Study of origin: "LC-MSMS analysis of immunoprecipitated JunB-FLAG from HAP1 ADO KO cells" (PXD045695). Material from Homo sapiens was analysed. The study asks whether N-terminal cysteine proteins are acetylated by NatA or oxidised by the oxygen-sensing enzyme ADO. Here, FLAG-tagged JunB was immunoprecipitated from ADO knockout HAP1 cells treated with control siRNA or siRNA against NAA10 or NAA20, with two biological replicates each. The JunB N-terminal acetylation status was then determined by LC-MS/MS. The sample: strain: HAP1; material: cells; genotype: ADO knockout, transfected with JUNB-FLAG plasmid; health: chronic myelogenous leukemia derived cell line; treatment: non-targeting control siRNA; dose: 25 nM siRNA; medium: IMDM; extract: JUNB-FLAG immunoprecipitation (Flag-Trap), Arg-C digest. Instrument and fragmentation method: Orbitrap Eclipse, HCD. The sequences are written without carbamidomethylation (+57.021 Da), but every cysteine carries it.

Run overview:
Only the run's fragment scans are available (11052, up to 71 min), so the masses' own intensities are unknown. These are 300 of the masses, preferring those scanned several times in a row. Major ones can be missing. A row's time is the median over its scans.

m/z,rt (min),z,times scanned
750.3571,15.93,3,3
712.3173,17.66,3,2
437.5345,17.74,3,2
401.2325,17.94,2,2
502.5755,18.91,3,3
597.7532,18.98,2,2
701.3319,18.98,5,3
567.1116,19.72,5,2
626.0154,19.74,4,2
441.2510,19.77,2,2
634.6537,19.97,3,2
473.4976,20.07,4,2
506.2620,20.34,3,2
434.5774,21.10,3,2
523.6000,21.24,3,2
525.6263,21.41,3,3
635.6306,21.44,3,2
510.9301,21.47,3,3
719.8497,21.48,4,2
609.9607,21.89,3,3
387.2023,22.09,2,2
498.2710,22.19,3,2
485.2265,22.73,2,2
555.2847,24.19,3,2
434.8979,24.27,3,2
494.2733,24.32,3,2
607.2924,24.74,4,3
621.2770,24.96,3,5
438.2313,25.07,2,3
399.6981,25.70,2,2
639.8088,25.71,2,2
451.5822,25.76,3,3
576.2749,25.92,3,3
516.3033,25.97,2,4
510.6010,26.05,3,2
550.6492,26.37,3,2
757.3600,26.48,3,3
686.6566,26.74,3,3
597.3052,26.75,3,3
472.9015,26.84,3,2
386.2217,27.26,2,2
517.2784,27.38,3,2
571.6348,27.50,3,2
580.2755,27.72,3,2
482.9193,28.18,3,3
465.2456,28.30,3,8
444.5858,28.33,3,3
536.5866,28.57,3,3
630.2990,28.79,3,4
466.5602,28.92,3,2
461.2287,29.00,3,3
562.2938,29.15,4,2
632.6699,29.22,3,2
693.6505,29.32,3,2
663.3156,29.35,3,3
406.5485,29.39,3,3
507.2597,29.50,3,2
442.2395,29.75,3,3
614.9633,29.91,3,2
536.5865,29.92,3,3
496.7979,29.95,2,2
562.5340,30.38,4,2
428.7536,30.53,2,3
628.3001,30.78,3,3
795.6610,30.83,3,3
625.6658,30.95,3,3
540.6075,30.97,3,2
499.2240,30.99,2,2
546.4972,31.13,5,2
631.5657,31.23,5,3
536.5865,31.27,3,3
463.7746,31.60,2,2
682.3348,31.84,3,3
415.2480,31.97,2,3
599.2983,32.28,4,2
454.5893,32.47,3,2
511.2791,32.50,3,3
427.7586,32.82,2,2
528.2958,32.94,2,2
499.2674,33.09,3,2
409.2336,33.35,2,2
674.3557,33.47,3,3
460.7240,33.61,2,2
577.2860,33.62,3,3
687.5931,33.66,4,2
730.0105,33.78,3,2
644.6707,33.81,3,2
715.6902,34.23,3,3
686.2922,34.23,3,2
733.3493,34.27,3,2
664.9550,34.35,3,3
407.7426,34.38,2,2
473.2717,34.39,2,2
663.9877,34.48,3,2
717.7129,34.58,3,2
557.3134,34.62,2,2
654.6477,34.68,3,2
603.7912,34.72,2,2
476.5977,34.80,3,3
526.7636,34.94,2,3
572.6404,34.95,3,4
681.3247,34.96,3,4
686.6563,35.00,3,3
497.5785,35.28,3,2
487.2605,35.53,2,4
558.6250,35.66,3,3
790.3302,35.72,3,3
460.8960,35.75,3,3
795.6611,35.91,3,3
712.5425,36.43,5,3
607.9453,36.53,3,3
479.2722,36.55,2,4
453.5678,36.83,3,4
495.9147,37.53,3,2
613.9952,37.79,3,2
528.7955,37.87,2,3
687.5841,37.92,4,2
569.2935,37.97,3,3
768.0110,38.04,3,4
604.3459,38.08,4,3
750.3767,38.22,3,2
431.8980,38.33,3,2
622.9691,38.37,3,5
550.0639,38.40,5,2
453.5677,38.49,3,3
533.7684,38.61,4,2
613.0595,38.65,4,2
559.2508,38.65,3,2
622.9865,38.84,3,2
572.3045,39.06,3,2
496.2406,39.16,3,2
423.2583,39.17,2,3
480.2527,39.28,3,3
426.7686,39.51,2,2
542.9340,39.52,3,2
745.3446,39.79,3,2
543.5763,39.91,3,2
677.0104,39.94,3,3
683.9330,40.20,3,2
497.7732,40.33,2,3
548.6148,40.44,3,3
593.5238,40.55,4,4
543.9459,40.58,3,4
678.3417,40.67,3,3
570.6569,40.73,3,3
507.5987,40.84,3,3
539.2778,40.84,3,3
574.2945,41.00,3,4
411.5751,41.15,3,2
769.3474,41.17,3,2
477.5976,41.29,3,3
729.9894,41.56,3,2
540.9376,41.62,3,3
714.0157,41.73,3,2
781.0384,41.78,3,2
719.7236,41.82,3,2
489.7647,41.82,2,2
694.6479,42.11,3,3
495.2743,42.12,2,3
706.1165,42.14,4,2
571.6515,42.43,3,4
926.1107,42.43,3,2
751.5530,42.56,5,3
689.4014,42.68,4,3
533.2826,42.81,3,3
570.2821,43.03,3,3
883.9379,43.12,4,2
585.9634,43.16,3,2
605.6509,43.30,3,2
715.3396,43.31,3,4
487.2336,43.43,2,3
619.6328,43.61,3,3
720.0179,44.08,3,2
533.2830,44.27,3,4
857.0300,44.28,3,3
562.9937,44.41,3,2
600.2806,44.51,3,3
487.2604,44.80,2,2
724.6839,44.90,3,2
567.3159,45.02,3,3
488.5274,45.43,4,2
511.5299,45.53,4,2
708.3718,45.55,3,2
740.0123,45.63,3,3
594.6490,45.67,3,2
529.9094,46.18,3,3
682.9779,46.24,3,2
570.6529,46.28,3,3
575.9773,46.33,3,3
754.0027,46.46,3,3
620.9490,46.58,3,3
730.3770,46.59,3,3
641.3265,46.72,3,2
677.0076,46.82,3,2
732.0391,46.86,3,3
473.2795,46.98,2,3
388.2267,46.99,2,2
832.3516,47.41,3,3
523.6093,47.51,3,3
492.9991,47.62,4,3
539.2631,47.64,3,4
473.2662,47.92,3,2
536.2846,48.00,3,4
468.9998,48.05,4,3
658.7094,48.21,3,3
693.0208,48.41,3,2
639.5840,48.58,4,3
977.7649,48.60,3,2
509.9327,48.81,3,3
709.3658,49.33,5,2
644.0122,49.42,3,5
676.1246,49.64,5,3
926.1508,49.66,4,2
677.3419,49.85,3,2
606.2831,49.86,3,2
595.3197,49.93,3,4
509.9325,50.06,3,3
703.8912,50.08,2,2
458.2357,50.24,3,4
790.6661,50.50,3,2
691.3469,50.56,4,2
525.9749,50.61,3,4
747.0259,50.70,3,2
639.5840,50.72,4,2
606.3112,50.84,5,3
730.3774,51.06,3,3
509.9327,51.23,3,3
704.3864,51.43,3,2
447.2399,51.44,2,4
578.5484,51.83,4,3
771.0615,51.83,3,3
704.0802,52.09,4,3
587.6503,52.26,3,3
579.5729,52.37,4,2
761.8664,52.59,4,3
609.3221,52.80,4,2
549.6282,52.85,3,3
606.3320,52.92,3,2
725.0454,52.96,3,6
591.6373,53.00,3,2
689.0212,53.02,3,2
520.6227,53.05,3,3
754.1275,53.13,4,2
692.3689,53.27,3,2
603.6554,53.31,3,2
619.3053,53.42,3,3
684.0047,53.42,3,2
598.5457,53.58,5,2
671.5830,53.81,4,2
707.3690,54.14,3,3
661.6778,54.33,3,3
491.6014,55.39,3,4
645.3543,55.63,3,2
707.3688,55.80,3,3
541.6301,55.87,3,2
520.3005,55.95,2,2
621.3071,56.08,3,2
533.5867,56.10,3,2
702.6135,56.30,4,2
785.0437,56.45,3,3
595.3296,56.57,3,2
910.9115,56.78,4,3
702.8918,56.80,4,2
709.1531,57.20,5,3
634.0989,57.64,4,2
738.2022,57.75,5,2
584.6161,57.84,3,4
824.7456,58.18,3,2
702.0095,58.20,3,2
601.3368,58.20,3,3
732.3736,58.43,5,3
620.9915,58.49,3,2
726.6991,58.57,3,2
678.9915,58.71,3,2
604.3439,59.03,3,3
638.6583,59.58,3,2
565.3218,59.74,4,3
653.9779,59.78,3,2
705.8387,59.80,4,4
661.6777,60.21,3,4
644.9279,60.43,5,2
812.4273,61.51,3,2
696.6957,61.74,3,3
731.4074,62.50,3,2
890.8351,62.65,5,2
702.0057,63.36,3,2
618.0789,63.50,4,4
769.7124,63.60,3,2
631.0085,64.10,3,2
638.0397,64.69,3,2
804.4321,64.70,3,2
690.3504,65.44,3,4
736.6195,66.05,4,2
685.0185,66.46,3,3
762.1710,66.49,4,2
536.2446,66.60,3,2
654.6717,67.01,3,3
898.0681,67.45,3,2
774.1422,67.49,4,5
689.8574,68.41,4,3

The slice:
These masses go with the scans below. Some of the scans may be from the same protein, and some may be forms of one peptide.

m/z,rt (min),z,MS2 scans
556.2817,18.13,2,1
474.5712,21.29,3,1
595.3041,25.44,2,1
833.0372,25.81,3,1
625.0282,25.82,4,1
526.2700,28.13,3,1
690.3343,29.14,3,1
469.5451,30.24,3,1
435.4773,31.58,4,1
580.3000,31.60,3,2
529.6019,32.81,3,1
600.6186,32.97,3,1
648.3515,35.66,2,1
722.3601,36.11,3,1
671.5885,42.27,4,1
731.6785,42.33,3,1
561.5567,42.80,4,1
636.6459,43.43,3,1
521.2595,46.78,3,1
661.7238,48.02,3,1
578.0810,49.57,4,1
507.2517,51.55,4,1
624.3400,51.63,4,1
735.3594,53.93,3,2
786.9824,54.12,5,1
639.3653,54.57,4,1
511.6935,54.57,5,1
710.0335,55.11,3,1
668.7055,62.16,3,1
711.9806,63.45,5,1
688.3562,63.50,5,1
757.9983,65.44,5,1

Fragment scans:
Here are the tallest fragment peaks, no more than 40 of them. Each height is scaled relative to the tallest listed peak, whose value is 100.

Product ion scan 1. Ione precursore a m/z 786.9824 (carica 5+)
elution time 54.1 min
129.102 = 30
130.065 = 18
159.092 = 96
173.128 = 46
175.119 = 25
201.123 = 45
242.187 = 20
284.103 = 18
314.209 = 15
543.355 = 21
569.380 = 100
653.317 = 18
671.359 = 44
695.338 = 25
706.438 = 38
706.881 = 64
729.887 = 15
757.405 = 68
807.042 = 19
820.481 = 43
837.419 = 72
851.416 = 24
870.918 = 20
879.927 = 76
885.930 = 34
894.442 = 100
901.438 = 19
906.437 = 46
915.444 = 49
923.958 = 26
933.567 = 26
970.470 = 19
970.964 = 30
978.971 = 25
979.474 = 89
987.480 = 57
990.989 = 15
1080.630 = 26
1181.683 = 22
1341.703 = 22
Top candidate: SIIKTPKTQDTEDDEGAQWNCTACTFLNHPALIR
Confidence in the match: high
Close rivals: none in contention
Source protein: TGF-beta-activated kinase 1 and MAP3K7-binding protein 2 (TAB2, Q9NYJ8)
Peaks accounted for: 159.092: imm(W); 173.128: a2; 175.119: y1; 201.123: b2; 242.187: internal IK; 314.209: b3; 543.355: b5; 569.380: y5; 653.317: b18+++; 671.359: y11++; 706.438: y6; 706.881: y12++; 757.405: y13++; 820.481: y7; 837.419: y14++; 851.416: b15++; 870.918: b16-H2O++; 879.927: b16++; 885.930: y15-NH3++; 894.442: y15++; 906.437: b17-H2O++; 915.444: b17++; 933.567: y8; 970.470: b18-H2O++; 970.964: b18-NH3++; 978.971: y16-NH3++; 979.474: b18++; 987.480: y16++; 1080.630: y9; 1181.683: y10; 1341.703: y11

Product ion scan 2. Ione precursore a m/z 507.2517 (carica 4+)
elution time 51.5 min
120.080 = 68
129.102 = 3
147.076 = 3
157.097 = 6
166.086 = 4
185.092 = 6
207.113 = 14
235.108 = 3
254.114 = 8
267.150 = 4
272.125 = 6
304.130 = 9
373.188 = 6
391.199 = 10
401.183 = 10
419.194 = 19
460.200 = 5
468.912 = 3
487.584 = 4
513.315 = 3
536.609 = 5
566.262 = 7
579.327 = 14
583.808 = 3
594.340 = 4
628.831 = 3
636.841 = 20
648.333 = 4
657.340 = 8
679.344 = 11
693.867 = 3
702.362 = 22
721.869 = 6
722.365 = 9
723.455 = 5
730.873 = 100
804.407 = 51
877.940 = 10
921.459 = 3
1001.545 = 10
Top candidate: PSSFFGMDRPPKLRDEF
Confidence in the match: fairly high
Close rivals: none in contention
Peaks accounted for: 120.080: imm(F); 157.097: a2; 166.086: y1; 185.092: b2; 207.113: internal SF-CO; 235.108: internal SF; 254.114: b3-H2O; 272.125: b3; 391.199: a4; 401.183: b4-H2O; 419.194: b4; 460.200: internal GMDR; 487.584: b13+++; 513.315: internal KLRD; 536.609: y13+++; 566.262: b5; 579.327: y9++; 636.841: y10++; 679.344: y5; 702.362: y11++; 721.869: b13-H2O++; 722.365: b13-NH3++; 730.873: b13++; 804.407: y13++; 877.940: y14++; 921.459: y15++; 1001.545: y8

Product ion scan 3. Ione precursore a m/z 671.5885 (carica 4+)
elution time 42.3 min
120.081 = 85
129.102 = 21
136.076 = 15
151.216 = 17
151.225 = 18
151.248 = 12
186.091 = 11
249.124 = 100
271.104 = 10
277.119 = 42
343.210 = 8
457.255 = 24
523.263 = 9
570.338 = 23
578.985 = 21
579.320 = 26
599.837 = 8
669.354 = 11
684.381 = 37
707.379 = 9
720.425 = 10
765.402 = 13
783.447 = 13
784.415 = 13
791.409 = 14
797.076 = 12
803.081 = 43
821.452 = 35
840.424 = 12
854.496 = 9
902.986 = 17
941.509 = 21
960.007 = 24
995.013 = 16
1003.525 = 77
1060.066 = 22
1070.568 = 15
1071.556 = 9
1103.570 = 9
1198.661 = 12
Top candidate: FEGGSSLSNYSDLKKESAVNLNAPR
Confidence in the match: high
Close rivals: none in contention
Source protein: FYVE, RhoGEF and PH domain-containing protein 4 (FGD4, Q96M96)
Peaks accounted for: 120.081: imm(F); 136.076: imm(Y); 249.124: a2; 277.119: b2; 343.210: y3; 457.255: y4; 570.338: y5; 599.837: y11++; 669.354: y18+++; 684.381: y6; 720.425: y13++; 783.447: y7; 803.081: y23+++; 821.452: y15++; 854.496: y8; 902.986: y16++; 960.007: y17++; 995.013: y18-NH3++; 1003.525: y18++; 1060.066: y19++; 1070.568: y10; 1103.570: y20++; 1198.661: y11

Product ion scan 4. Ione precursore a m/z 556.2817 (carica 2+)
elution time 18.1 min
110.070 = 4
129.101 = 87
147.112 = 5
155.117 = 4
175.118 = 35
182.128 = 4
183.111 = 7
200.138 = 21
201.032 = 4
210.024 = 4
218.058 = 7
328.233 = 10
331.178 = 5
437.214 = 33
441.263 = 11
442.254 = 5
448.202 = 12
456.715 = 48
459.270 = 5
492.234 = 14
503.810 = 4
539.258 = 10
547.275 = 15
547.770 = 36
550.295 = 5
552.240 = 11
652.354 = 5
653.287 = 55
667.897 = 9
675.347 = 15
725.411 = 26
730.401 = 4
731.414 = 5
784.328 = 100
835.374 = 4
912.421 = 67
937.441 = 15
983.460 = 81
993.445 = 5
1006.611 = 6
Top candidate: KAKMTDFDR
Confidence in the match: high
Close rivals: none in contention
Source protein: Large ribosomal subunit protein eL14 (RPL14, P50914)
Peaks accounted for: 175.118: y1; 182.128: b2-H2O; 183.111: b2-NH3; 200.138: b2; 328.233: b3; 331.178: internal AKM; 437.214: y3; 441.263: b4-H2O; 448.202: y7-NH3++; 456.715: y7++; 459.270: b4; 492.234: y8++; 547.275: p-H2O++; 547.770: p-NH3++; 552.240: y4; 653.287: y5; 675.347: b6; 784.328: y6; 912.421: y7; 937.441: b8; 983.460: y8

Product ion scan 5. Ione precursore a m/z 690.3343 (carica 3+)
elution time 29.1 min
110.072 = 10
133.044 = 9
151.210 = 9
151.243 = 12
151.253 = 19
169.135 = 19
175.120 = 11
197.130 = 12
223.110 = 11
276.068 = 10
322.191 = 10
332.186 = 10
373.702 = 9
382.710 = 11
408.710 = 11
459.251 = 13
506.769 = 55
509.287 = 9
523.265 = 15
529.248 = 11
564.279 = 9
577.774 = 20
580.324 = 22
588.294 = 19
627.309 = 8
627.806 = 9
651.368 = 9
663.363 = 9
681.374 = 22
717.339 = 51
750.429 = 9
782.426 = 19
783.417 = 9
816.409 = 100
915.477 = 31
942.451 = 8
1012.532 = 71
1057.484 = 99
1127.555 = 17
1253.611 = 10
Top candidate: RPPSAATTCDPVVEEHFR
Confidence in the match: high
Close rivals: none in contention
Source protein: Transcription cofactor vestigial-like protein 4 (VGLL4, Q14135)
Peaks accounted for: 110.072: imm(H); 133.044: imm(C(cam)); 169.135: internal PV-CO; 175.120: y1; 197.130: internal PV; 276.068: internal CD; 322.191: y2; 332.186: b7-H2O++; 382.710: b8-H2O++; 408.710: y6++; 459.251: y3; 506.769: y8++; 509.287: b5; 529.248: b10++; 564.279: y9++; 577.774: b11++; 580.324: b6; 588.294: y4; 627.309: b12++; 627.806: b12++ isotope; 663.363: b7-H2O; 681.374: b7; 717.339: y5; 782.426: b8; 816.409: y6; 915.477: y7; 942.451: b9; 1012.532: y8; 1057.484: b10; 1127.555: y9; 1253.611: b12

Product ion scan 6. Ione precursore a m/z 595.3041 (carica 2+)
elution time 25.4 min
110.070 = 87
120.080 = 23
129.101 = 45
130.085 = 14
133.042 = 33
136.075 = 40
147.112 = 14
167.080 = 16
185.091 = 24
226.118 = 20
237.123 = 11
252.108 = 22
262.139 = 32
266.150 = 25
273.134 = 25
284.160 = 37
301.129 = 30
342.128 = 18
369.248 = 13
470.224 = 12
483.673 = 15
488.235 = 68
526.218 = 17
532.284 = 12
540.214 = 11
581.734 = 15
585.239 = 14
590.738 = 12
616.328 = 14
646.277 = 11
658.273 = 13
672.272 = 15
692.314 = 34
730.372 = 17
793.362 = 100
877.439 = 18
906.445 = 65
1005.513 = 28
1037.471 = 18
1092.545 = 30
Top candidate: PSVITCASAGAR
Confidence in the match: high
Close rivals: none in contention
Source protein: Transcription cofactor vestigial-like protein 4 (VGLL4, Q14135)
Peaks accounted for: 133.042: imm(C(cam)); 167.080: b2-H2O; 185.091: b2; 266.150: b3-H2O; 284.160: b3; 532.284: y6; 692.314: y7; 793.362: y8; 906.445: y9; 1005.513: y10; 1092.545: y11

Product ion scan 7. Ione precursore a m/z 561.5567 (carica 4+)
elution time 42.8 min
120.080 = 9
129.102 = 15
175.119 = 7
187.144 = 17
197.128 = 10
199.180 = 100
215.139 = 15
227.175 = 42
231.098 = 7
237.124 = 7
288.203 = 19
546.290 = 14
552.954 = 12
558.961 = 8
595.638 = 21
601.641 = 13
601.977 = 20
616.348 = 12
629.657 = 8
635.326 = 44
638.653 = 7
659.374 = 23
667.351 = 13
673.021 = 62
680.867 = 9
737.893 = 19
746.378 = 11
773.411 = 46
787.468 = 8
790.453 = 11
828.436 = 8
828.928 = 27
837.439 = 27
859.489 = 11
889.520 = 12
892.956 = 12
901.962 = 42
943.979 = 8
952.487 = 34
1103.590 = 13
Top candidate: IILTEQANEKMNAKLEELR
Confidence in the match: high
Close rivals: none in contention
Source protein: Chromosome-associated kinesin KIF4A (KIF4A, O95239)
Peaks accounted for: 175.119: y1; 187.144: internal LT-CO; 197.128: internal LT-H2O; 199.180: a2; 215.139: internal LT; 227.175: b2; 231.098: internal TE; 288.203: y2; 546.290: y4; 601.641: y15+++; 601.977: y15+++ isotope; 616.348: y10++; 635.326: y16+++; 659.374: y5; 673.021: y17+++; 680.867: y11++; 737.893: y12++; 773.411: y13++; 787.468: y6; 828.436: y14-H2O++; 828.928: y14-NH3++; 837.439: y14++; 892.956: y15-H2O++; 901.962: y15++; 943.979: y16-NH3++; 952.487: y16++; 1103.590: y9

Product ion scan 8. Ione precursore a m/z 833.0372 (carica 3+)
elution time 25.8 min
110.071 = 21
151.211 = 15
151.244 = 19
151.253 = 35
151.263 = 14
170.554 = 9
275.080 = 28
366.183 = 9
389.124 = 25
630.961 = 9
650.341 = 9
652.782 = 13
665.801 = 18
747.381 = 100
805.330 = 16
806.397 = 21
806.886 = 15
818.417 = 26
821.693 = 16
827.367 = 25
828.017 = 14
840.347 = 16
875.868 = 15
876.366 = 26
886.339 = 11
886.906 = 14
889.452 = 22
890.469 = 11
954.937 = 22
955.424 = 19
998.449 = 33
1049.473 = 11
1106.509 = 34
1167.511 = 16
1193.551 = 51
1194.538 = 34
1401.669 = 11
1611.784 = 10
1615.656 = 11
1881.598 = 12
Top candidate: NCNLSHCPIAHSGCAAPGPASYR
Confidence in the match: high
Close rivals: none in contention
Source protein: Transcription cofactor vestigial-like protein 4 (VGLL4, Q14135)
Peaks accounted for: 110.071: imm(H); 275.080: b2; 389.124: b3; 652.782: b11++; 665.801: y13++; 747.381: y7; 806.397: y16++; 818.417: y8; 827.367: p-NH3+++; 840.347: b15++; 875.868: b16++; 876.366: b16++ isotope; 886.339: b7; 889.452: y9; 954.937: y18++; 998.449: y19++; 1049.473: y10; 1106.509: y11; 1167.511: b10; 1193.551: y12; 1611.784: y16

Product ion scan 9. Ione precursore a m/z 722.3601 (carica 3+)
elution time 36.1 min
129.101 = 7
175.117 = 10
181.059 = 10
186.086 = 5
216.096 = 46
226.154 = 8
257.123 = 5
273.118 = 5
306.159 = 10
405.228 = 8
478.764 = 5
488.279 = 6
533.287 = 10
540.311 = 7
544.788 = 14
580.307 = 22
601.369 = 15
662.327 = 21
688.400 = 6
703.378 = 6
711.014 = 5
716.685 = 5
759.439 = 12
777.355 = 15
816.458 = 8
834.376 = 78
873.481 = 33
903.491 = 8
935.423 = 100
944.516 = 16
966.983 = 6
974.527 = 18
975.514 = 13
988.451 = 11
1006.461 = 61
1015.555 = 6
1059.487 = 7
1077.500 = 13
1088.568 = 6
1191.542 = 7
Top candidate: SQPKVYISANAATGDEQVMR
Confidence in the match: high
Close rivals: none in contention
Source protein: TGF-beta-activated kinase 1 and MAP3K7-binding protein 2 (TAB2, Q9NYJ8)
Peaks accounted for: 175.117: y1; 186.086: internal AN; 216.096: b2; 226.154: internal PK; 257.123: internal ANA; 273.118: internal SAN; 306.159: y2; 405.228: y3; 478.764: b9-H2O++; 533.287: y4; 540.311: b5; 544.788: b10++; 580.307: b11++; 601.369: internal PKVYI; 662.327: y5; 688.400: internal PKVYIS; 703.378: b6; 716.685: p-NH3+++; 777.355: y6; 816.458: b7; 834.376: y7; 903.491: b8; 935.423: y8; 966.983: y18-NH3++; 974.527: b9; 988.451: y9-H2O; 1006.461: y9; 1059.487: y10-H2O; 1077.500: y10; 1088.568: b10; 1191.542: y11

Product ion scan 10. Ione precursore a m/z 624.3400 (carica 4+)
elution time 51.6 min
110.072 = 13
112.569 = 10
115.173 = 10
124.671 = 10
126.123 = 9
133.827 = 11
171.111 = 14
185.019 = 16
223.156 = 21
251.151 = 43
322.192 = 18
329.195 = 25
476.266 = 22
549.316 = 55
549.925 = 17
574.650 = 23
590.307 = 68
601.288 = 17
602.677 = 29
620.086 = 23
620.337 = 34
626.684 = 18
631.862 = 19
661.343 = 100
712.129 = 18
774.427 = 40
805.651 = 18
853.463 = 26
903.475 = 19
Top candidate: HLALNLQEKSKLESELANFGPR
Confidence in the match: fairly high
Close rivals: none in contention
Source protein: Structural maintenance of chromosomes protein 1A (SMC1A, Q14683)
Peaks accounted for: 110.072: imm(H); 223.156: a2; 251.151: b2; 322.192: b3; 329.195: y3; 476.266: y4; 549.316: b5; 590.307: y5; 620.086: p-NH3++++; 620.337: p-NH3++++ isotope; 631.862: b11++; 661.343: y6; 774.427: y7; 903.475: y8

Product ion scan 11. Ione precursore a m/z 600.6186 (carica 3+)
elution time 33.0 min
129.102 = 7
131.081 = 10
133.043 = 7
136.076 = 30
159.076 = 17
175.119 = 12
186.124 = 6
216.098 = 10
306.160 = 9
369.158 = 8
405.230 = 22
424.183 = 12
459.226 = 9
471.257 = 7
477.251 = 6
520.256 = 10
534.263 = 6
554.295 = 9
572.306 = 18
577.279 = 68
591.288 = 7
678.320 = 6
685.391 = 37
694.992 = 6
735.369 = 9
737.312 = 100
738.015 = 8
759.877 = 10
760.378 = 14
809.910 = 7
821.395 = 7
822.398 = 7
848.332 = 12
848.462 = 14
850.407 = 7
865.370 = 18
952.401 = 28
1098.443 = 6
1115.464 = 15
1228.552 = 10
Top candidate: TGDGKILYSQCGDVMR
Confidence in the match: high
Close rivals: none in contention
Source protein: Myosin light polypeptide 6 (MYL6, P60660)
Peaks accounted for: 131.081: a2; 133.043: imm(C(cam)); 136.076: imm(Y); 159.076: b2; 175.119: y1; 186.124: internal GK; 216.098: internal SQ; 306.160: y2; 369.158: y6++; 405.230: y3; 424.183: y7-H2O++; 459.226: b5; 520.256: y4; 554.295: b6-H2O; 572.306: b6; 577.279: y5; 685.391: b7; 735.369: y12++; 737.312: y6; 821.395: y14++; 848.462: b8; 865.370: y7; 952.401: y8; 1098.443: y9-NH3; 1115.464: y9; 1228.552: y10

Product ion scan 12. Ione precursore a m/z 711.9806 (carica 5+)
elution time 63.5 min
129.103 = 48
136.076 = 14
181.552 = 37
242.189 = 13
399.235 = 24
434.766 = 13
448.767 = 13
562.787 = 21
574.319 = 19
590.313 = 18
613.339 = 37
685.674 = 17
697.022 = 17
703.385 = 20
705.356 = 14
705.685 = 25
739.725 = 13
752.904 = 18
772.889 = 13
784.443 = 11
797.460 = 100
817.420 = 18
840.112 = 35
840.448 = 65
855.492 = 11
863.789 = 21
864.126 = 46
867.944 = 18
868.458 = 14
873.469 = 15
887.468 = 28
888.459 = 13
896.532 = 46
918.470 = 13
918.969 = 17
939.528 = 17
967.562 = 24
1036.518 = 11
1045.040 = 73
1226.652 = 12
Top candidate: LAREVLDVAAGMIKPGVTTEEIDHAVHLACIAR
Confidence in the match: fairly high
Close rivals: none in contention
Source protein: Methionine aminopeptidase 1 (METAP1, P53582)
Peaks accounted for: 242.189: internal IK; 399.235: b7++; 448.767: b8++; 574.319: y10++; 590.313: y5; 697.022: y19+++; 703.385: y6; 739.725: y20+++; 752.904: y13++; 797.460: b7; 817.420: y14++; 840.112: y23+++; 840.448: y7; 863.789: y24+++; 864.126: y24+++ isotope; 867.944: y15++; 887.468: y25+++; 896.532: b8; 918.470: y16++; 918.969: y16++ isotope; 939.528: y8; 967.562: b9; 1036.518: y19-NH3++; 1045.040: y19++; 1226.652: b12

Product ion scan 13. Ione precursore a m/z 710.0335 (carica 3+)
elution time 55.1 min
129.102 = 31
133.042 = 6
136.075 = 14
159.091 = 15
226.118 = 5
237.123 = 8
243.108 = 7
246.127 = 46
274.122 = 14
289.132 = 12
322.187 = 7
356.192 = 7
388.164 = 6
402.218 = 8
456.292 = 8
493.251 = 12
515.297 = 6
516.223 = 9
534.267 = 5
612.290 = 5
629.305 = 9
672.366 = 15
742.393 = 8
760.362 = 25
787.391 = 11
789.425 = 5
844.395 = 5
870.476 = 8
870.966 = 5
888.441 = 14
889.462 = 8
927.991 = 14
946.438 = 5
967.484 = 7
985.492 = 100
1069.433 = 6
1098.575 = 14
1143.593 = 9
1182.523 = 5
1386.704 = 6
Top candidate: CINQLLCKLPTDSELAPR
Confidence in the match: high
Close rivals: none in contention
Source protein: Selenoprotein P (SELENOP, P49908)
Peaks accounted for: 133.042: a1; 243.108: internal NQ; 246.127: a2; 274.122: b2; 289.132: internal CK; 356.192: internal INQ; 388.164: b3; 402.218: internal LCK; 456.292: y4; 493.251: y9++; 515.297: internal LLCK; 516.223: b4; 629.305: b5; 672.366: y6; 742.393: b6; 787.391: y7; 870.966: y15++; 888.441: y8; 927.991: y16++; 967.484: y9-H2O; 985.492: y9; 1098.575: y10; 1143.593: b9; 1386.704: y12

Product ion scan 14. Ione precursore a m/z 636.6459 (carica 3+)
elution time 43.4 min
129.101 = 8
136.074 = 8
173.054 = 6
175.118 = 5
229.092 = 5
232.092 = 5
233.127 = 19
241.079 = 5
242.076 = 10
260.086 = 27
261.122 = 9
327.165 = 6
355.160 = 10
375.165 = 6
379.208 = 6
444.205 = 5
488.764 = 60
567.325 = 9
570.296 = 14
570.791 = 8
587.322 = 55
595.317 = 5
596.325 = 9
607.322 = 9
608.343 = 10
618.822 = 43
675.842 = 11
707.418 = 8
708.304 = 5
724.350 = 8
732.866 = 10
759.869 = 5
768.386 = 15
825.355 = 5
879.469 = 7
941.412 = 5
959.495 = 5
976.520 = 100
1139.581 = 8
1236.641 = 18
Top candidate: DGSLANNPYPGDVTKFGR
Confidence in the match: high
Close rivals: none in contention
Source protein: Ubiquitin-associated protein 2 (UBAP2, Q5T6F2)
Peaks accounted for: 136.074: imm(Y); 173.054: b2; 175.118: y1; 229.092: internal NN; 232.092: a3; 233.127: internal PY-CO; 242.076: b3-H2O; 260.086: b3; 261.122: internal PY; 355.160: b4-H2O; 375.165: internal NPY; 379.208: y3; 444.205: b5; 488.764: y9++; 570.296: y10++; 608.343: y5; 618.822: y11++; 675.842: y12++; 707.418: y6; 724.350: y13-NH3++; 732.866: y13++; 759.869: y14-NH3++; 768.386: y14++; 879.469: y8; 959.495: y9-NH3; 976.520: y9; 1139.581: y10; 1236.641: y11

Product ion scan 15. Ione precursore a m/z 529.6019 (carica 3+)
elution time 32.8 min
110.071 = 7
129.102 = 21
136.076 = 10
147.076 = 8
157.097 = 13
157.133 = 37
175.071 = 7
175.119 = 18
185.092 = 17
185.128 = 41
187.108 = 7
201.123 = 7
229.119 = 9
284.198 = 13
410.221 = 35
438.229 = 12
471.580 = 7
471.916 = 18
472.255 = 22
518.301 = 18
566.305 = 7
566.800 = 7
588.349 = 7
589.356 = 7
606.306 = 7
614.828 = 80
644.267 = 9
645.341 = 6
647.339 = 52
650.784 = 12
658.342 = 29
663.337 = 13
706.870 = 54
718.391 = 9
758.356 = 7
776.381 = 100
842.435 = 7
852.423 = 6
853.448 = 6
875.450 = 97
Top candidate: SSPSPALEQPFRDR
Confidence in the match: fairly high
Close rivals: none in contention
Source protein: Synergin gamma (SYNRG, Q9UMZ2)
Peaks accounted for: 147.076: a2; 175.071: b2; 175.119: y1; 471.580: y12+++; 566.305: y9++; 606.306: y10-NH3++; 614.828: y10++; 658.342: y11++; 706.870: y12++

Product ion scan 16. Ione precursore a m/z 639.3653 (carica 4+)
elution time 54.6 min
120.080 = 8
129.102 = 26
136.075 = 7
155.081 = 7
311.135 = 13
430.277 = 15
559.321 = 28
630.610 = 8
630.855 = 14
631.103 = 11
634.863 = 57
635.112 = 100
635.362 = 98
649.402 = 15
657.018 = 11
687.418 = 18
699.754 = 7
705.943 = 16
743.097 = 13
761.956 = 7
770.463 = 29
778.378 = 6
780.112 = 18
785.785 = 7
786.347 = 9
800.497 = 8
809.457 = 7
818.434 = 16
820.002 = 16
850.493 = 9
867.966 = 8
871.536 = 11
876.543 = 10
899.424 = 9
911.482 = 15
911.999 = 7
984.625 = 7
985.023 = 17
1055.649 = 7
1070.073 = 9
Top candidate: QAQMSKELVELNKALALKEALAR
Confidence in the match: high
Close rivals: none in contention
Source protein: Chromosome-associated kinesin KIF4A (KIF4A, O95239)
Peaks accounted for: 311.135: b3-NH3; 430.277: y4; 559.321: y5; 634.863: p-H2O++++; 635.112: p-NH3++++; 635.362: p-NH3++++ isotope; 649.402: y12++; 687.418: y6; 705.943: y13++; 743.097: y20+++; 761.956: y14-NH3++; 770.463: y14++; 785.785: y21+++; 786.347: b7-NH3; 800.497: y7; 809.457: y22+++; 820.002: y15++; 871.536: y8; 876.543: y16++; 899.424: b8-NH3; 984.625: y9; 1055.649: y10

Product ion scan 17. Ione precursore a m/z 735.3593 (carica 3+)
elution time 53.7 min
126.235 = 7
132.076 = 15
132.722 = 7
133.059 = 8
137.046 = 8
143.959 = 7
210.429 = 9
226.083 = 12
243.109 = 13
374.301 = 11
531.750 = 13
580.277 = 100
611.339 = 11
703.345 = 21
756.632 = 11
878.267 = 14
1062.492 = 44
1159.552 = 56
Top candidate: NQPTVYIAASPPNTDELMSR
Confidence in the match: low
Close rivals: none in contention
Source protein: TGF-beta-activated kinase 1 and MAP3K7-binding protein 2 (TAB2, Q9NYJ8), if the peptide is right
Peaks accounted for: 226.083: b2-NH3; 243.109: b2; 531.750: y9++; 580.277: y10++; 703.345: b6; 1062.492: y9; 1159.552: y10

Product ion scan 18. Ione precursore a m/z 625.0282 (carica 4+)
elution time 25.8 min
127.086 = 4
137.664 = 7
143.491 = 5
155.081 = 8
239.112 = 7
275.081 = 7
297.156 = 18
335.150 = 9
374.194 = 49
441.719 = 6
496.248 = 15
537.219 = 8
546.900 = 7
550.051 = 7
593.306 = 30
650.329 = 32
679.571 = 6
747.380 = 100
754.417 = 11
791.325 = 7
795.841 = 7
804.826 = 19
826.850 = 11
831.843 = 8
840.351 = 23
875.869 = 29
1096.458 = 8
Same neutral mass as scan 8, in a different charge state and at about the same time. Recurring here: that scan's b2, b15++, b16++ and y7.
Top candidate: NCNLSHCPIAHSGCAAPGPASYR
Confidence in the match: fairly high
Close rivals: none in contention
Source protein: Transcription cofactor vestigial-like protein 4 (VGLL4, Q14135)
Peaks accounted for: 127.086: internal PG-CO; 155.081: internal PG; 275.081: b2; 297.156: y5++; 374.194: y7++; 496.248: y4; 593.306: y5; 650.329: y6; 747.380: y7; 804.826: b14++; 831.843: b15-NH3++; 840.351: b15++; 875.869: b16++; 1096.458: b9

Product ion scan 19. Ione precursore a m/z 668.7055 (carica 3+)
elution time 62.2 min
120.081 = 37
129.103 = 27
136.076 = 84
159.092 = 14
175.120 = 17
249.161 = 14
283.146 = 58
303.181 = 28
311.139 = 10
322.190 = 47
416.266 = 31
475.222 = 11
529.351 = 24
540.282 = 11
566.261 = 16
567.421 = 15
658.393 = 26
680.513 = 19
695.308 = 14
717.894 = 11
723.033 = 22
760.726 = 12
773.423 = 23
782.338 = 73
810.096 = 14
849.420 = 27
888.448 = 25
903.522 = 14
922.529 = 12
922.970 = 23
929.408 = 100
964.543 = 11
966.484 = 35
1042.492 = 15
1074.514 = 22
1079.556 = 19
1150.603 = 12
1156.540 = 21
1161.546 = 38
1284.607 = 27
Top candidate: LKLLVLYSGEDDELLQR
Confidence in the match: high
Close rivals: none in contention
Source protein: Protein unc-45 homolog A (UNC45A, Q9H3U1)
Peaks accounted for: 136.076: imm(Y); 175.120: y1; 303.181: y2; 416.266: y3; 529.351: y4; 567.421: b5; 658.393: y5; 680.513: b6; 773.423: y6; 888.448: y7; 1074.514: y9; 1161.546: y10

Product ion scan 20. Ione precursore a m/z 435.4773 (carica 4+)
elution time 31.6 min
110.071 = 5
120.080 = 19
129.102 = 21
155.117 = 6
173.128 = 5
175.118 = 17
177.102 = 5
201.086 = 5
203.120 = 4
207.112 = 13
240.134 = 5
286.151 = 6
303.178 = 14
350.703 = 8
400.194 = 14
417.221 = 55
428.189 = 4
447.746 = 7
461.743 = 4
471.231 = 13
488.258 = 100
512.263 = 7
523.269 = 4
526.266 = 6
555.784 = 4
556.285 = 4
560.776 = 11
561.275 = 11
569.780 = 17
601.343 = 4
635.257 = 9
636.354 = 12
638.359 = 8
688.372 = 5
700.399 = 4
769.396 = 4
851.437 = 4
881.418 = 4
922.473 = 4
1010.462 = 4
Top candidate: KEGGKFGFAESIANQR
Confidence in the match: high
Close rivals: none in contention
Source protein: Exosome complex component RRP45 (EXOSC9, Q06265)
Peaks accounted for: 120.080: imm(F); 175.118: y1; 201.086: internal AE; 240.134: b2-H2O; 286.151: y2-NH3; 303.178: y2; 400.194: y3-NH3; 417.221: y3; 461.743: b9++; 471.231: y4-NH3; 488.258: y4; 526.266: b10++; 560.776: b11-H2O++; 561.275: b11-H2O++ isotope; 569.780: b11++; 601.343: y5; 688.372: y6; 851.437: b8; 922.473: b9

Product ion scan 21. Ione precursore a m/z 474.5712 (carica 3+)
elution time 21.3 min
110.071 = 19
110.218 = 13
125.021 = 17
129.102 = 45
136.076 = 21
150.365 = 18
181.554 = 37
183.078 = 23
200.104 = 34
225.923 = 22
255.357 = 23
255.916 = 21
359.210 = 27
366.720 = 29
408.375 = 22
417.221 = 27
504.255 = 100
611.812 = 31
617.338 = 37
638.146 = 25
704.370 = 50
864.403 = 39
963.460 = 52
Top candidate: AQMKVCSLSNQR
Confidence in the match: high
Close rivals: none in contention
Source protein: Protein ITPRID2 (ITPRID2, P28290)
Peaks accounted for: 183.078: b2-NH3; 200.104: b2; 359.210: internal MKV; 417.221: y3; 504.255: y4; 611.812: y10++; 617.338: y5; 704.370: y6; 864.403: y7; 963.460: y8

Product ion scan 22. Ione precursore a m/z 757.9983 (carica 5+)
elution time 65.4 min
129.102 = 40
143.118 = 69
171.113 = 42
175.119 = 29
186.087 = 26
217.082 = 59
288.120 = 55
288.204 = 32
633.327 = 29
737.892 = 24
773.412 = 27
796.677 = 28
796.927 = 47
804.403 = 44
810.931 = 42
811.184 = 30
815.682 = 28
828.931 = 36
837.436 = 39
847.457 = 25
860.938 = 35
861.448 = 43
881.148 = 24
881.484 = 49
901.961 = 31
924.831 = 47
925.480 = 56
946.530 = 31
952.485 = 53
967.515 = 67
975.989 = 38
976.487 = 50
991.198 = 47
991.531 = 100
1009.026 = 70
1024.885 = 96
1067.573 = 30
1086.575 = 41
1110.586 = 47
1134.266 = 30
Against scan 7, this peptide measures about 1542.76 Da heavier. Shared peaks include scan 7's y1, y2, y12++, y13++, y14++, y15++ and y16++.
Top candidate: GLSEAAGQTAQMLERIILTEQANEKMNAKLEELR
Confidence in the match: high
Close rivals: none in contention
Source protein: Chromosome-associated kinesin KIF4A (KIF4A, O95239)
Peaks accounted for: 143.118: a2; 171.113: b2; 175.119: y1; 186.087: internal GQ; 217.082: internal SE; 288.120: internal SEA; 288.204: y2; 737.892: y12++; 773.412: y13++; 828.931: b16++; 837.436: y14++; 881.148: y22+++; 881.484: y22+++ isotope; 901.961: y15++; 924.831: y23+++; 952.485: y16++; 967.515: y24+++; 991.198: y25+++; 991.531: y25+++ isotope; 1009.026: y17++; 1024.885: y26+++; 1067.573: y27+++; 1086.575: y28+++

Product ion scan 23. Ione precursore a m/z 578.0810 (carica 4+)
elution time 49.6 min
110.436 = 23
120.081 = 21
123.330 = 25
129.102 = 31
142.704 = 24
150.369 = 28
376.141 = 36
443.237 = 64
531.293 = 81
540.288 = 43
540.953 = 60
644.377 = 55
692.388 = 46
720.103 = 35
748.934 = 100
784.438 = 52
Top candidate: RSQALEKLGRLDQAVLDLQR
Confidence in the match: fairly high
Close rivals: none in contention
Source protein: Protein unc-45 homolog A (UNC45A, Q9H3U1)
Peaks accounted for: 443.237: b4; 531.293: y4; 644.377: y5; 692.388: y12++; 748.934: y13++

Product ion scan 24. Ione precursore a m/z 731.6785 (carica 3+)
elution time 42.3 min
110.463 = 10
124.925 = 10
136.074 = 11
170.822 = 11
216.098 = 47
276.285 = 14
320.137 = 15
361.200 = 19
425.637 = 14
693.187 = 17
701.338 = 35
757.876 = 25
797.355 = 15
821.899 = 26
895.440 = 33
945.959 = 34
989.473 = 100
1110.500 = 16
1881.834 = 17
Top candidate: SQSTFQLSSEPEREPEWR
Confidence in the match: fairly high
Close rivals: none in contention
Source protein: Protein Shroom3 (SHROOM3, Q8TF72)
Peaks accounted for: 216.098: b2; 361.200: y2; 757.876: y12++; 821.899: y13++; 895.440: y14++; 945.959: y15++; 989.473: y16++

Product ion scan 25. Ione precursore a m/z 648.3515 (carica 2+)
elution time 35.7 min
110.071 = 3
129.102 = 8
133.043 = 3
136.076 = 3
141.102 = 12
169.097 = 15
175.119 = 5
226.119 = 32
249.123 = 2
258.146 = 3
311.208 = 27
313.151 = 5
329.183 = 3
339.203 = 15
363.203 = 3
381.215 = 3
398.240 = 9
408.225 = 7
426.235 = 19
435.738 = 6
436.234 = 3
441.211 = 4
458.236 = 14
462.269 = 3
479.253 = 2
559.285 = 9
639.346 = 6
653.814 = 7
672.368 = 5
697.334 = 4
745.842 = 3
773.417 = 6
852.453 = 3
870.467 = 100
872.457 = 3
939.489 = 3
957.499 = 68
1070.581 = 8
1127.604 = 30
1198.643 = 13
Top candidate: PAGLSPTLTPGER
Confidence in the match: high
Close rivals: none in contention
Source protein: Transcription cofactor vestigial-like protein 4 (VGLL4, Q14135)
Peaks accounted for: 141.102: a2; 169.097: b2; 175.119: y1; 226.119: b3; 258.146: internal GLS; 311.208: a4; 329.183: internal AGLS; 339.203: b4; 398.240: a5; 408.225: b5-H2O; 426.235: b5; 435.738: y8++; 441.211: y4-NH3; 458.236: y4; 479.253: y9++; 559.285: y5; 639.346: p-H2O++; 672.368: y6; 773.417: y7; 852.453: y8-H2O; 870.467: y8; 939.489: y9-H2O; 957.499: y9; 1070.581: y10; 1127.604: y11; 1198.643: y12

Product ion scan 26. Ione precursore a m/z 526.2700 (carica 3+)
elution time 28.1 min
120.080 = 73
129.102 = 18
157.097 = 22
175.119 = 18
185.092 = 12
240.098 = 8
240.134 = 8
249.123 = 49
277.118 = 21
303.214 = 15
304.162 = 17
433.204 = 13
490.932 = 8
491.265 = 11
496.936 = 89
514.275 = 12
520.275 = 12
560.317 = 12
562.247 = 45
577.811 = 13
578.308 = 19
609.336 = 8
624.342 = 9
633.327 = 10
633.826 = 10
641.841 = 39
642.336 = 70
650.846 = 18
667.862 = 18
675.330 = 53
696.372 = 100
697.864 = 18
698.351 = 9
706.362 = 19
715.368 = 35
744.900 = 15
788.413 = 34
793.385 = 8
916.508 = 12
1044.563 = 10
Top candidate: FEQQQKLLEEER
Confidence in the match: high
Close rivals: none in contention
Source protein: Synergin gamma (SYNRG, Q9UMZ2)
Peaks accounted for: 120.080: imm(F); 175.119: y1; 249.123: a2; 277.118: b2; 304.162: y2; 433.204: y3; 514.275: y8-NH3++; 562.247: y4; 577.811: y9-H2O++; 578.308: y9-NH3++; 641.841: y10-H2O++; 642.336: y10-NH3++; 650.846: y10++; 675.330: y5; 706.362: y11-H2O++; 715.368: y11++; 788.413: y6; 916.508: y7; 1044.563: y8

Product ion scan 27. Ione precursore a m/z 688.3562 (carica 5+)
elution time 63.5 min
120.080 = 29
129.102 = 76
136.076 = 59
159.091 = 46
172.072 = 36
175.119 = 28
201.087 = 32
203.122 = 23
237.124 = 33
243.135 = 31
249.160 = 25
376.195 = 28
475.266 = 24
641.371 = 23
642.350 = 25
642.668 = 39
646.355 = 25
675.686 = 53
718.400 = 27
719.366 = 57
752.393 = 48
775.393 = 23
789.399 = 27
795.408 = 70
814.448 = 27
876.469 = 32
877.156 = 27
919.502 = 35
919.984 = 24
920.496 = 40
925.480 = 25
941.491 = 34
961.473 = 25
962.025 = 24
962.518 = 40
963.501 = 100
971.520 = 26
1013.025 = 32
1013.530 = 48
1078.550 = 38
Top candidate: VKNWLGNEIEVMVSTEEAKRHLNDLLEDR
Confidence in the match: fairly high
Close rivals: none in contention
Source protein: Chromosome-associated kinesin KIF4A (KIF4A, O95239)
Peaks accounted for: 159.091: imm(W); 172.072: internal GN; 175.119: y1; 201.087: internal EA; 243.135: internal EI; 641.371: b5; 642.668: y16+++; 675.686: y17+++; 719.366: y18+++; 752.393: y19+++; 795.408: y20+++; 919.984: y15++; 941.491: b8; 963.501: y16++; 1013.025: y17++; 1013.530: y17++ isotope; 1078.550: y18++

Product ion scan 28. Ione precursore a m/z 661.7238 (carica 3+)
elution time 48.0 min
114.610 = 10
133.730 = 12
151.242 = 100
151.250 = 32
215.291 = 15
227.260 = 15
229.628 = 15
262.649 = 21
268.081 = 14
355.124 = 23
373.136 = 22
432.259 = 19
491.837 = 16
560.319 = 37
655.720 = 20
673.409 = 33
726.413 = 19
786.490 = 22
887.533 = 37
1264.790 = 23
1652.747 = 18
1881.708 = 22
Top candidate: ENEIIKQKLTLLQVASR
Confidence in the match: fairly high
Close rivals: none in contention
Source protein: Chromosome-associated kinesin KIF4A (KIF4A, O95239)
Peaks accounted for: 355.124: b3-H2O; 373.136: b3; 432.259: y4; 560.319: y5; 655.720: p-H2O+++; 673.409: y6; 786.490: y7; 887.533: y8

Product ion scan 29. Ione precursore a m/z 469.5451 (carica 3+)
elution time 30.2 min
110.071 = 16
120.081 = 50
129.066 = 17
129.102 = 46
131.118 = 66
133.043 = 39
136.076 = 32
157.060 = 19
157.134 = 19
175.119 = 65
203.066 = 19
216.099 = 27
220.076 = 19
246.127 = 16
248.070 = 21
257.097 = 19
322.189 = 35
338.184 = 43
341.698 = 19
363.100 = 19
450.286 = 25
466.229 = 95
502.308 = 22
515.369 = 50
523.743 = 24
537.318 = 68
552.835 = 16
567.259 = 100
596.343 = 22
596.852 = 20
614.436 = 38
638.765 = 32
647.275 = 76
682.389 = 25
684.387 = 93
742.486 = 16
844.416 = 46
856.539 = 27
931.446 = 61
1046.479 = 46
Top candidate: LCSDSCFSKFR
Confidence in the match: high
Close rivals: none in contention
Source protein: Zinc finger MYM-type protein 3 (ZMYM3, Q14202)
Peaks accounted for: 120.081: imm(F); 133.043: imm(C(cam)); 175.119: y1; 203.066: internal SD; 220.076: internal CS-CO; 246.127: a2; 248.070: internal CS; 322.189: y2; 363.100: internal CSD; 450.286: y3; 466.229: y7++; 523.743: y8++; 537.318: y4; 567.259: y9++; 638.765: y10-NH3++; 647.275: y10++; 684.387: y5; 844.416: y6; 931.446: y7; 1046.479: y8

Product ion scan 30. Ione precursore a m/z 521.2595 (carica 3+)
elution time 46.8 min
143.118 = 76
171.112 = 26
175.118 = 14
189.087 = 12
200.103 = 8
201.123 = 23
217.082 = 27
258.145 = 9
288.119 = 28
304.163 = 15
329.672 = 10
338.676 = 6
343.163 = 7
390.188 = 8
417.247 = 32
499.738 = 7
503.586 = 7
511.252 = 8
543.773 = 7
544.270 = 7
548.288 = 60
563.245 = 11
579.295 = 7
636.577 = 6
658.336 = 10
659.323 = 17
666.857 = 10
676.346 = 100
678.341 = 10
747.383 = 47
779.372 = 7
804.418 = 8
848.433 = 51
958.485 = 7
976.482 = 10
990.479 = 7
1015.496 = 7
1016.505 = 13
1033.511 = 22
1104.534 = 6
Top candidate: GLSEAAGQTAQMLER
Confidence in the match: high
Close rivals: none in contention
Source protein: Chromosome-associated kinesin KIF4A (KIF4A, O95239)
Peaks accounted for: 143.118: a2; 171.112: b2; 175.118: y1; 189.087: internal SE-CO; 200.103: internal AQ; 201.123: internal LS; 217.082: internal SE; 258.145: b3; 288.119: internal SEA; 304.163: y2; 329.672: y5-H2O++; 338.676: y5++; 417.247: y3; 511.252: b6-H2O; 543.773: y10-H2O++; 544.270: y10-NH3++; 548.288: y4; 579.295: y11-H2O++; 658.336: y5-H2O; 659.323: y5-NH3; 676.346: y5; 747.383: y6; 848.433: y7; 958.485: y8-H2O; 976.482: y8; 1015.496: y9-H2O; 1033.511: y9; 1104.534: y10

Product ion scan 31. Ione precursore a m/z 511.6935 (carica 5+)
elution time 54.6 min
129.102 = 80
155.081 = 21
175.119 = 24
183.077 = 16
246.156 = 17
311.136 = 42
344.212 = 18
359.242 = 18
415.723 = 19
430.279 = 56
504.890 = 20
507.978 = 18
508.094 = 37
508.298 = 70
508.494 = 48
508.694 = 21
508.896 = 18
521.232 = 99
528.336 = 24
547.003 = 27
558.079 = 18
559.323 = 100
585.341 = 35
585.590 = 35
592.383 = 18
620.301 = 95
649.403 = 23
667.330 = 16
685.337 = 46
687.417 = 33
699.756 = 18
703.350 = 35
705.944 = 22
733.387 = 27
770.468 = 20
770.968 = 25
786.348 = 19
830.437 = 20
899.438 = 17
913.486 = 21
Same neutral mass as scan 16, in a different charge state and at about the same time. Shared peaks include that scan's y4, y5, y6, y12++, y13++ and y14++.
Top candidate: QAQMSKELVELNKALALKEALAR
Confidence in the match: high
Close rivals: none in contention
Source protein: Chromosome-associated kinesin KIF4A (KIF4A, O95239)
Peaks accounted for: 175.119: y1; 183.077: b2-NH3; 246.156: y2; 311.136: b3-NH3; 344.212: y6++; 359.242: y3; 430.279: y4; 508.094: p-H2O^5; 508.298: p-H2O^5 isotope; 508.494: p-H2O^5 2nd isotope; 508.694: p-H2O^5 3rd isotope; 528.336: y10++; 547.003: y15+++; 559.323: y5; 592.383: y11++; 649.403: y12++; 687.417: y6; 705.944: y13++; 770.468: y14++; 770.968: y14++ isotope; 786.348: b7-NH3; 899.438: b8-NH3

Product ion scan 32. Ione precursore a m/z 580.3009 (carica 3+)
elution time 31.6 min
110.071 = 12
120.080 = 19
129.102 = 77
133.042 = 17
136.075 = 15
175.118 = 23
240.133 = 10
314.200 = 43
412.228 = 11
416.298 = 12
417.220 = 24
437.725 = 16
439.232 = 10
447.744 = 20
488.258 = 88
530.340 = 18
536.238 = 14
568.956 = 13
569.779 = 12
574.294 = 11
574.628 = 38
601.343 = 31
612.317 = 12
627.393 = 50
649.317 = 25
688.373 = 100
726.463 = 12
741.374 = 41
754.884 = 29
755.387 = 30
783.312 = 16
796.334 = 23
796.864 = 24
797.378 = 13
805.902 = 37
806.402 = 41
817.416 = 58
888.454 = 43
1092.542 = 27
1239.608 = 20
Same neutral mass as scan 20, in a different charge state and at about the same time. Recurring here: scan 20's b11++, y1, y3, y4, y5 and y6.
Top candidate: KEGGKFGFAESIANQR
Confidence in the match: high
Close rivals: none in contention
Source protein: Exosome complex component RRP45 (EXOSC9, Q06265)
Peaks accounted for: 120.080: imm(F); 175.118: y1; 240.133: b2-H2O; 417.220: y3; 488.258: y4; 569.779: b11++; 574.294: p-H2O+++; 574.628: p-NH3+++; 601.343: y5; 688.373: y6; 741.374: y14++; 805.902: y15++; 806.402: y15++ isotope; 817.416: y7; 888.454: y8; 1092.542: y10; 1239.608: y11

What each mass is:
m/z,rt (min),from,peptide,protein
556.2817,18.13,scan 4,KAKMTDFDR,RPL14
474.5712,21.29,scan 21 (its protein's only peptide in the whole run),AQMKVCSLSNQR,ITPRID2 (rests on one peptide)
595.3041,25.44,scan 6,PSVITCASAGAR,VGLL4
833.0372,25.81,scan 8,NCNLSHCPIAHSGCAAPGPASYR,VGLL4
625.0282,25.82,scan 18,NCNLSHCPIAHSGCAAPGPASYR,VGLL4
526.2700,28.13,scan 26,FEQQQKLLEEER,SYNRG
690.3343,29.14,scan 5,RPPSAATTCDPVVEEHFR,VGLL4
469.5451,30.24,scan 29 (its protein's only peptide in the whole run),LCSDSCFSKFR,ZMYM3 (rests on one peptide)
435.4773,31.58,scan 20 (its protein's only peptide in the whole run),KEGGKFGFAESIANQR,EXOSC9 (rests on one peptide)
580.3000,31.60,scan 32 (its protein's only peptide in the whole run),KEGGKFGFAESIANQR,EXOSC9 (rests on one peptide)
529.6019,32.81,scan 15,SSPSPALEQPFRDR,SYNRG
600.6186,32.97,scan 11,TGDGKILYSQCGDVMR,MYL6
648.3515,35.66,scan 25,PAGLSPTLTPGER,VGLL4
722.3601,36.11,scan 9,SQPKVYISANAATGDEQVMR,TAB2
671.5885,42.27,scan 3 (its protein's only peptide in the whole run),FEGGSSLSNYSDLKKESAVNLNAPR,FGD4 (rests on one peptide)
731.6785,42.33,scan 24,SQSTFQLSSEPEREPEWR,SHROOM3
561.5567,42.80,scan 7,IILTEQANEKMNAKLEELR,KIF4A
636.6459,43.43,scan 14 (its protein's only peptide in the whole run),DGSLANNPYPGDVTKFGR,UBAP2 (rests on one peptide)
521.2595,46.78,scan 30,GLSEAAGQTAQMLER,KIF4A
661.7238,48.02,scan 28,ENEIIKQKLTLLQVASR,KIF4A
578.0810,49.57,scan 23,RSQALEKLGRLDQAVLDLQR,UNC45A
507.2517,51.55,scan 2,PSSFFGMDRPPKLRDEF,-
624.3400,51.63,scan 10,HLALNLQEKSKLESELANFGPR,SMC1A
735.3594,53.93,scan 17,NQPTVYIAASPPNTDELMSR (uncertain),"TAB2, if the peptide is right"
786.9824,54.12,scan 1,SIIKTPKTQDTEDDEGAQWNCTACTFLNHPALIR,TAB2
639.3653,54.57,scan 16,QAQMSKELVELNKALALKEALAR,KIF4A
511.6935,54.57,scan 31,QAQMSKELVELNKALALKEALAR,KIF4A
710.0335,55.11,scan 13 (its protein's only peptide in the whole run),CINQLLCKLPTDSELAPR,SELENOP (rests on one peptide)
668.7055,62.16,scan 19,LKLLVLYSGEDDELLQR,UNC45A
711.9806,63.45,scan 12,LAREVLDVAAGMIKPGVTTEEIDHAVHLACIAR,METAP1
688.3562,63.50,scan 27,VKNWLGNEIEVMVSTEEAKRHLNDLLEDR,KIF4A
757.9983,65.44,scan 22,GLSEAAGQTAQMLERIILTEQANEKMNAKLEELR,KIF4A

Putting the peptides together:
- Scans 1 and 9: 2 peptides of TGF-beta-activated kinase 1 and MAP3K7-binding protein 2 (TAB2, Q9NYJ8). These scans cover residues 383-402 and 650-683 of its 693 residues. Scan 17 may belong here too.
- Scans 5, 6, 8, 18 and 25: 4 peptides of Transcription cofactor vestigial-like protein 4 (VGLL4, Q14135). These scans cover residues 145-157 and 162-214 of its 290 residues.
- Scans 7, 16, 22, 27, 28, 30 and 31: 6 peptides of Chromosome-associated kinesin KIF4A (KIF4A, O95239). These scans cover residues 405-438, 519-541, 743-771 and 986-1002 of its 1232 residues.
- Scans 15 and 26: 2 peptides of Synergin gamma (SYNRG, Q9UMZ2). These scans cover residues 127-138 and 1084-1097 of its 1314 residues.
- Scans 19 and 23: 2 peptides of Protein unc-45 homolog A (UNC45A, Q9H3U1). These scans cover residues 98-117 and 820-836 of its 944 residues.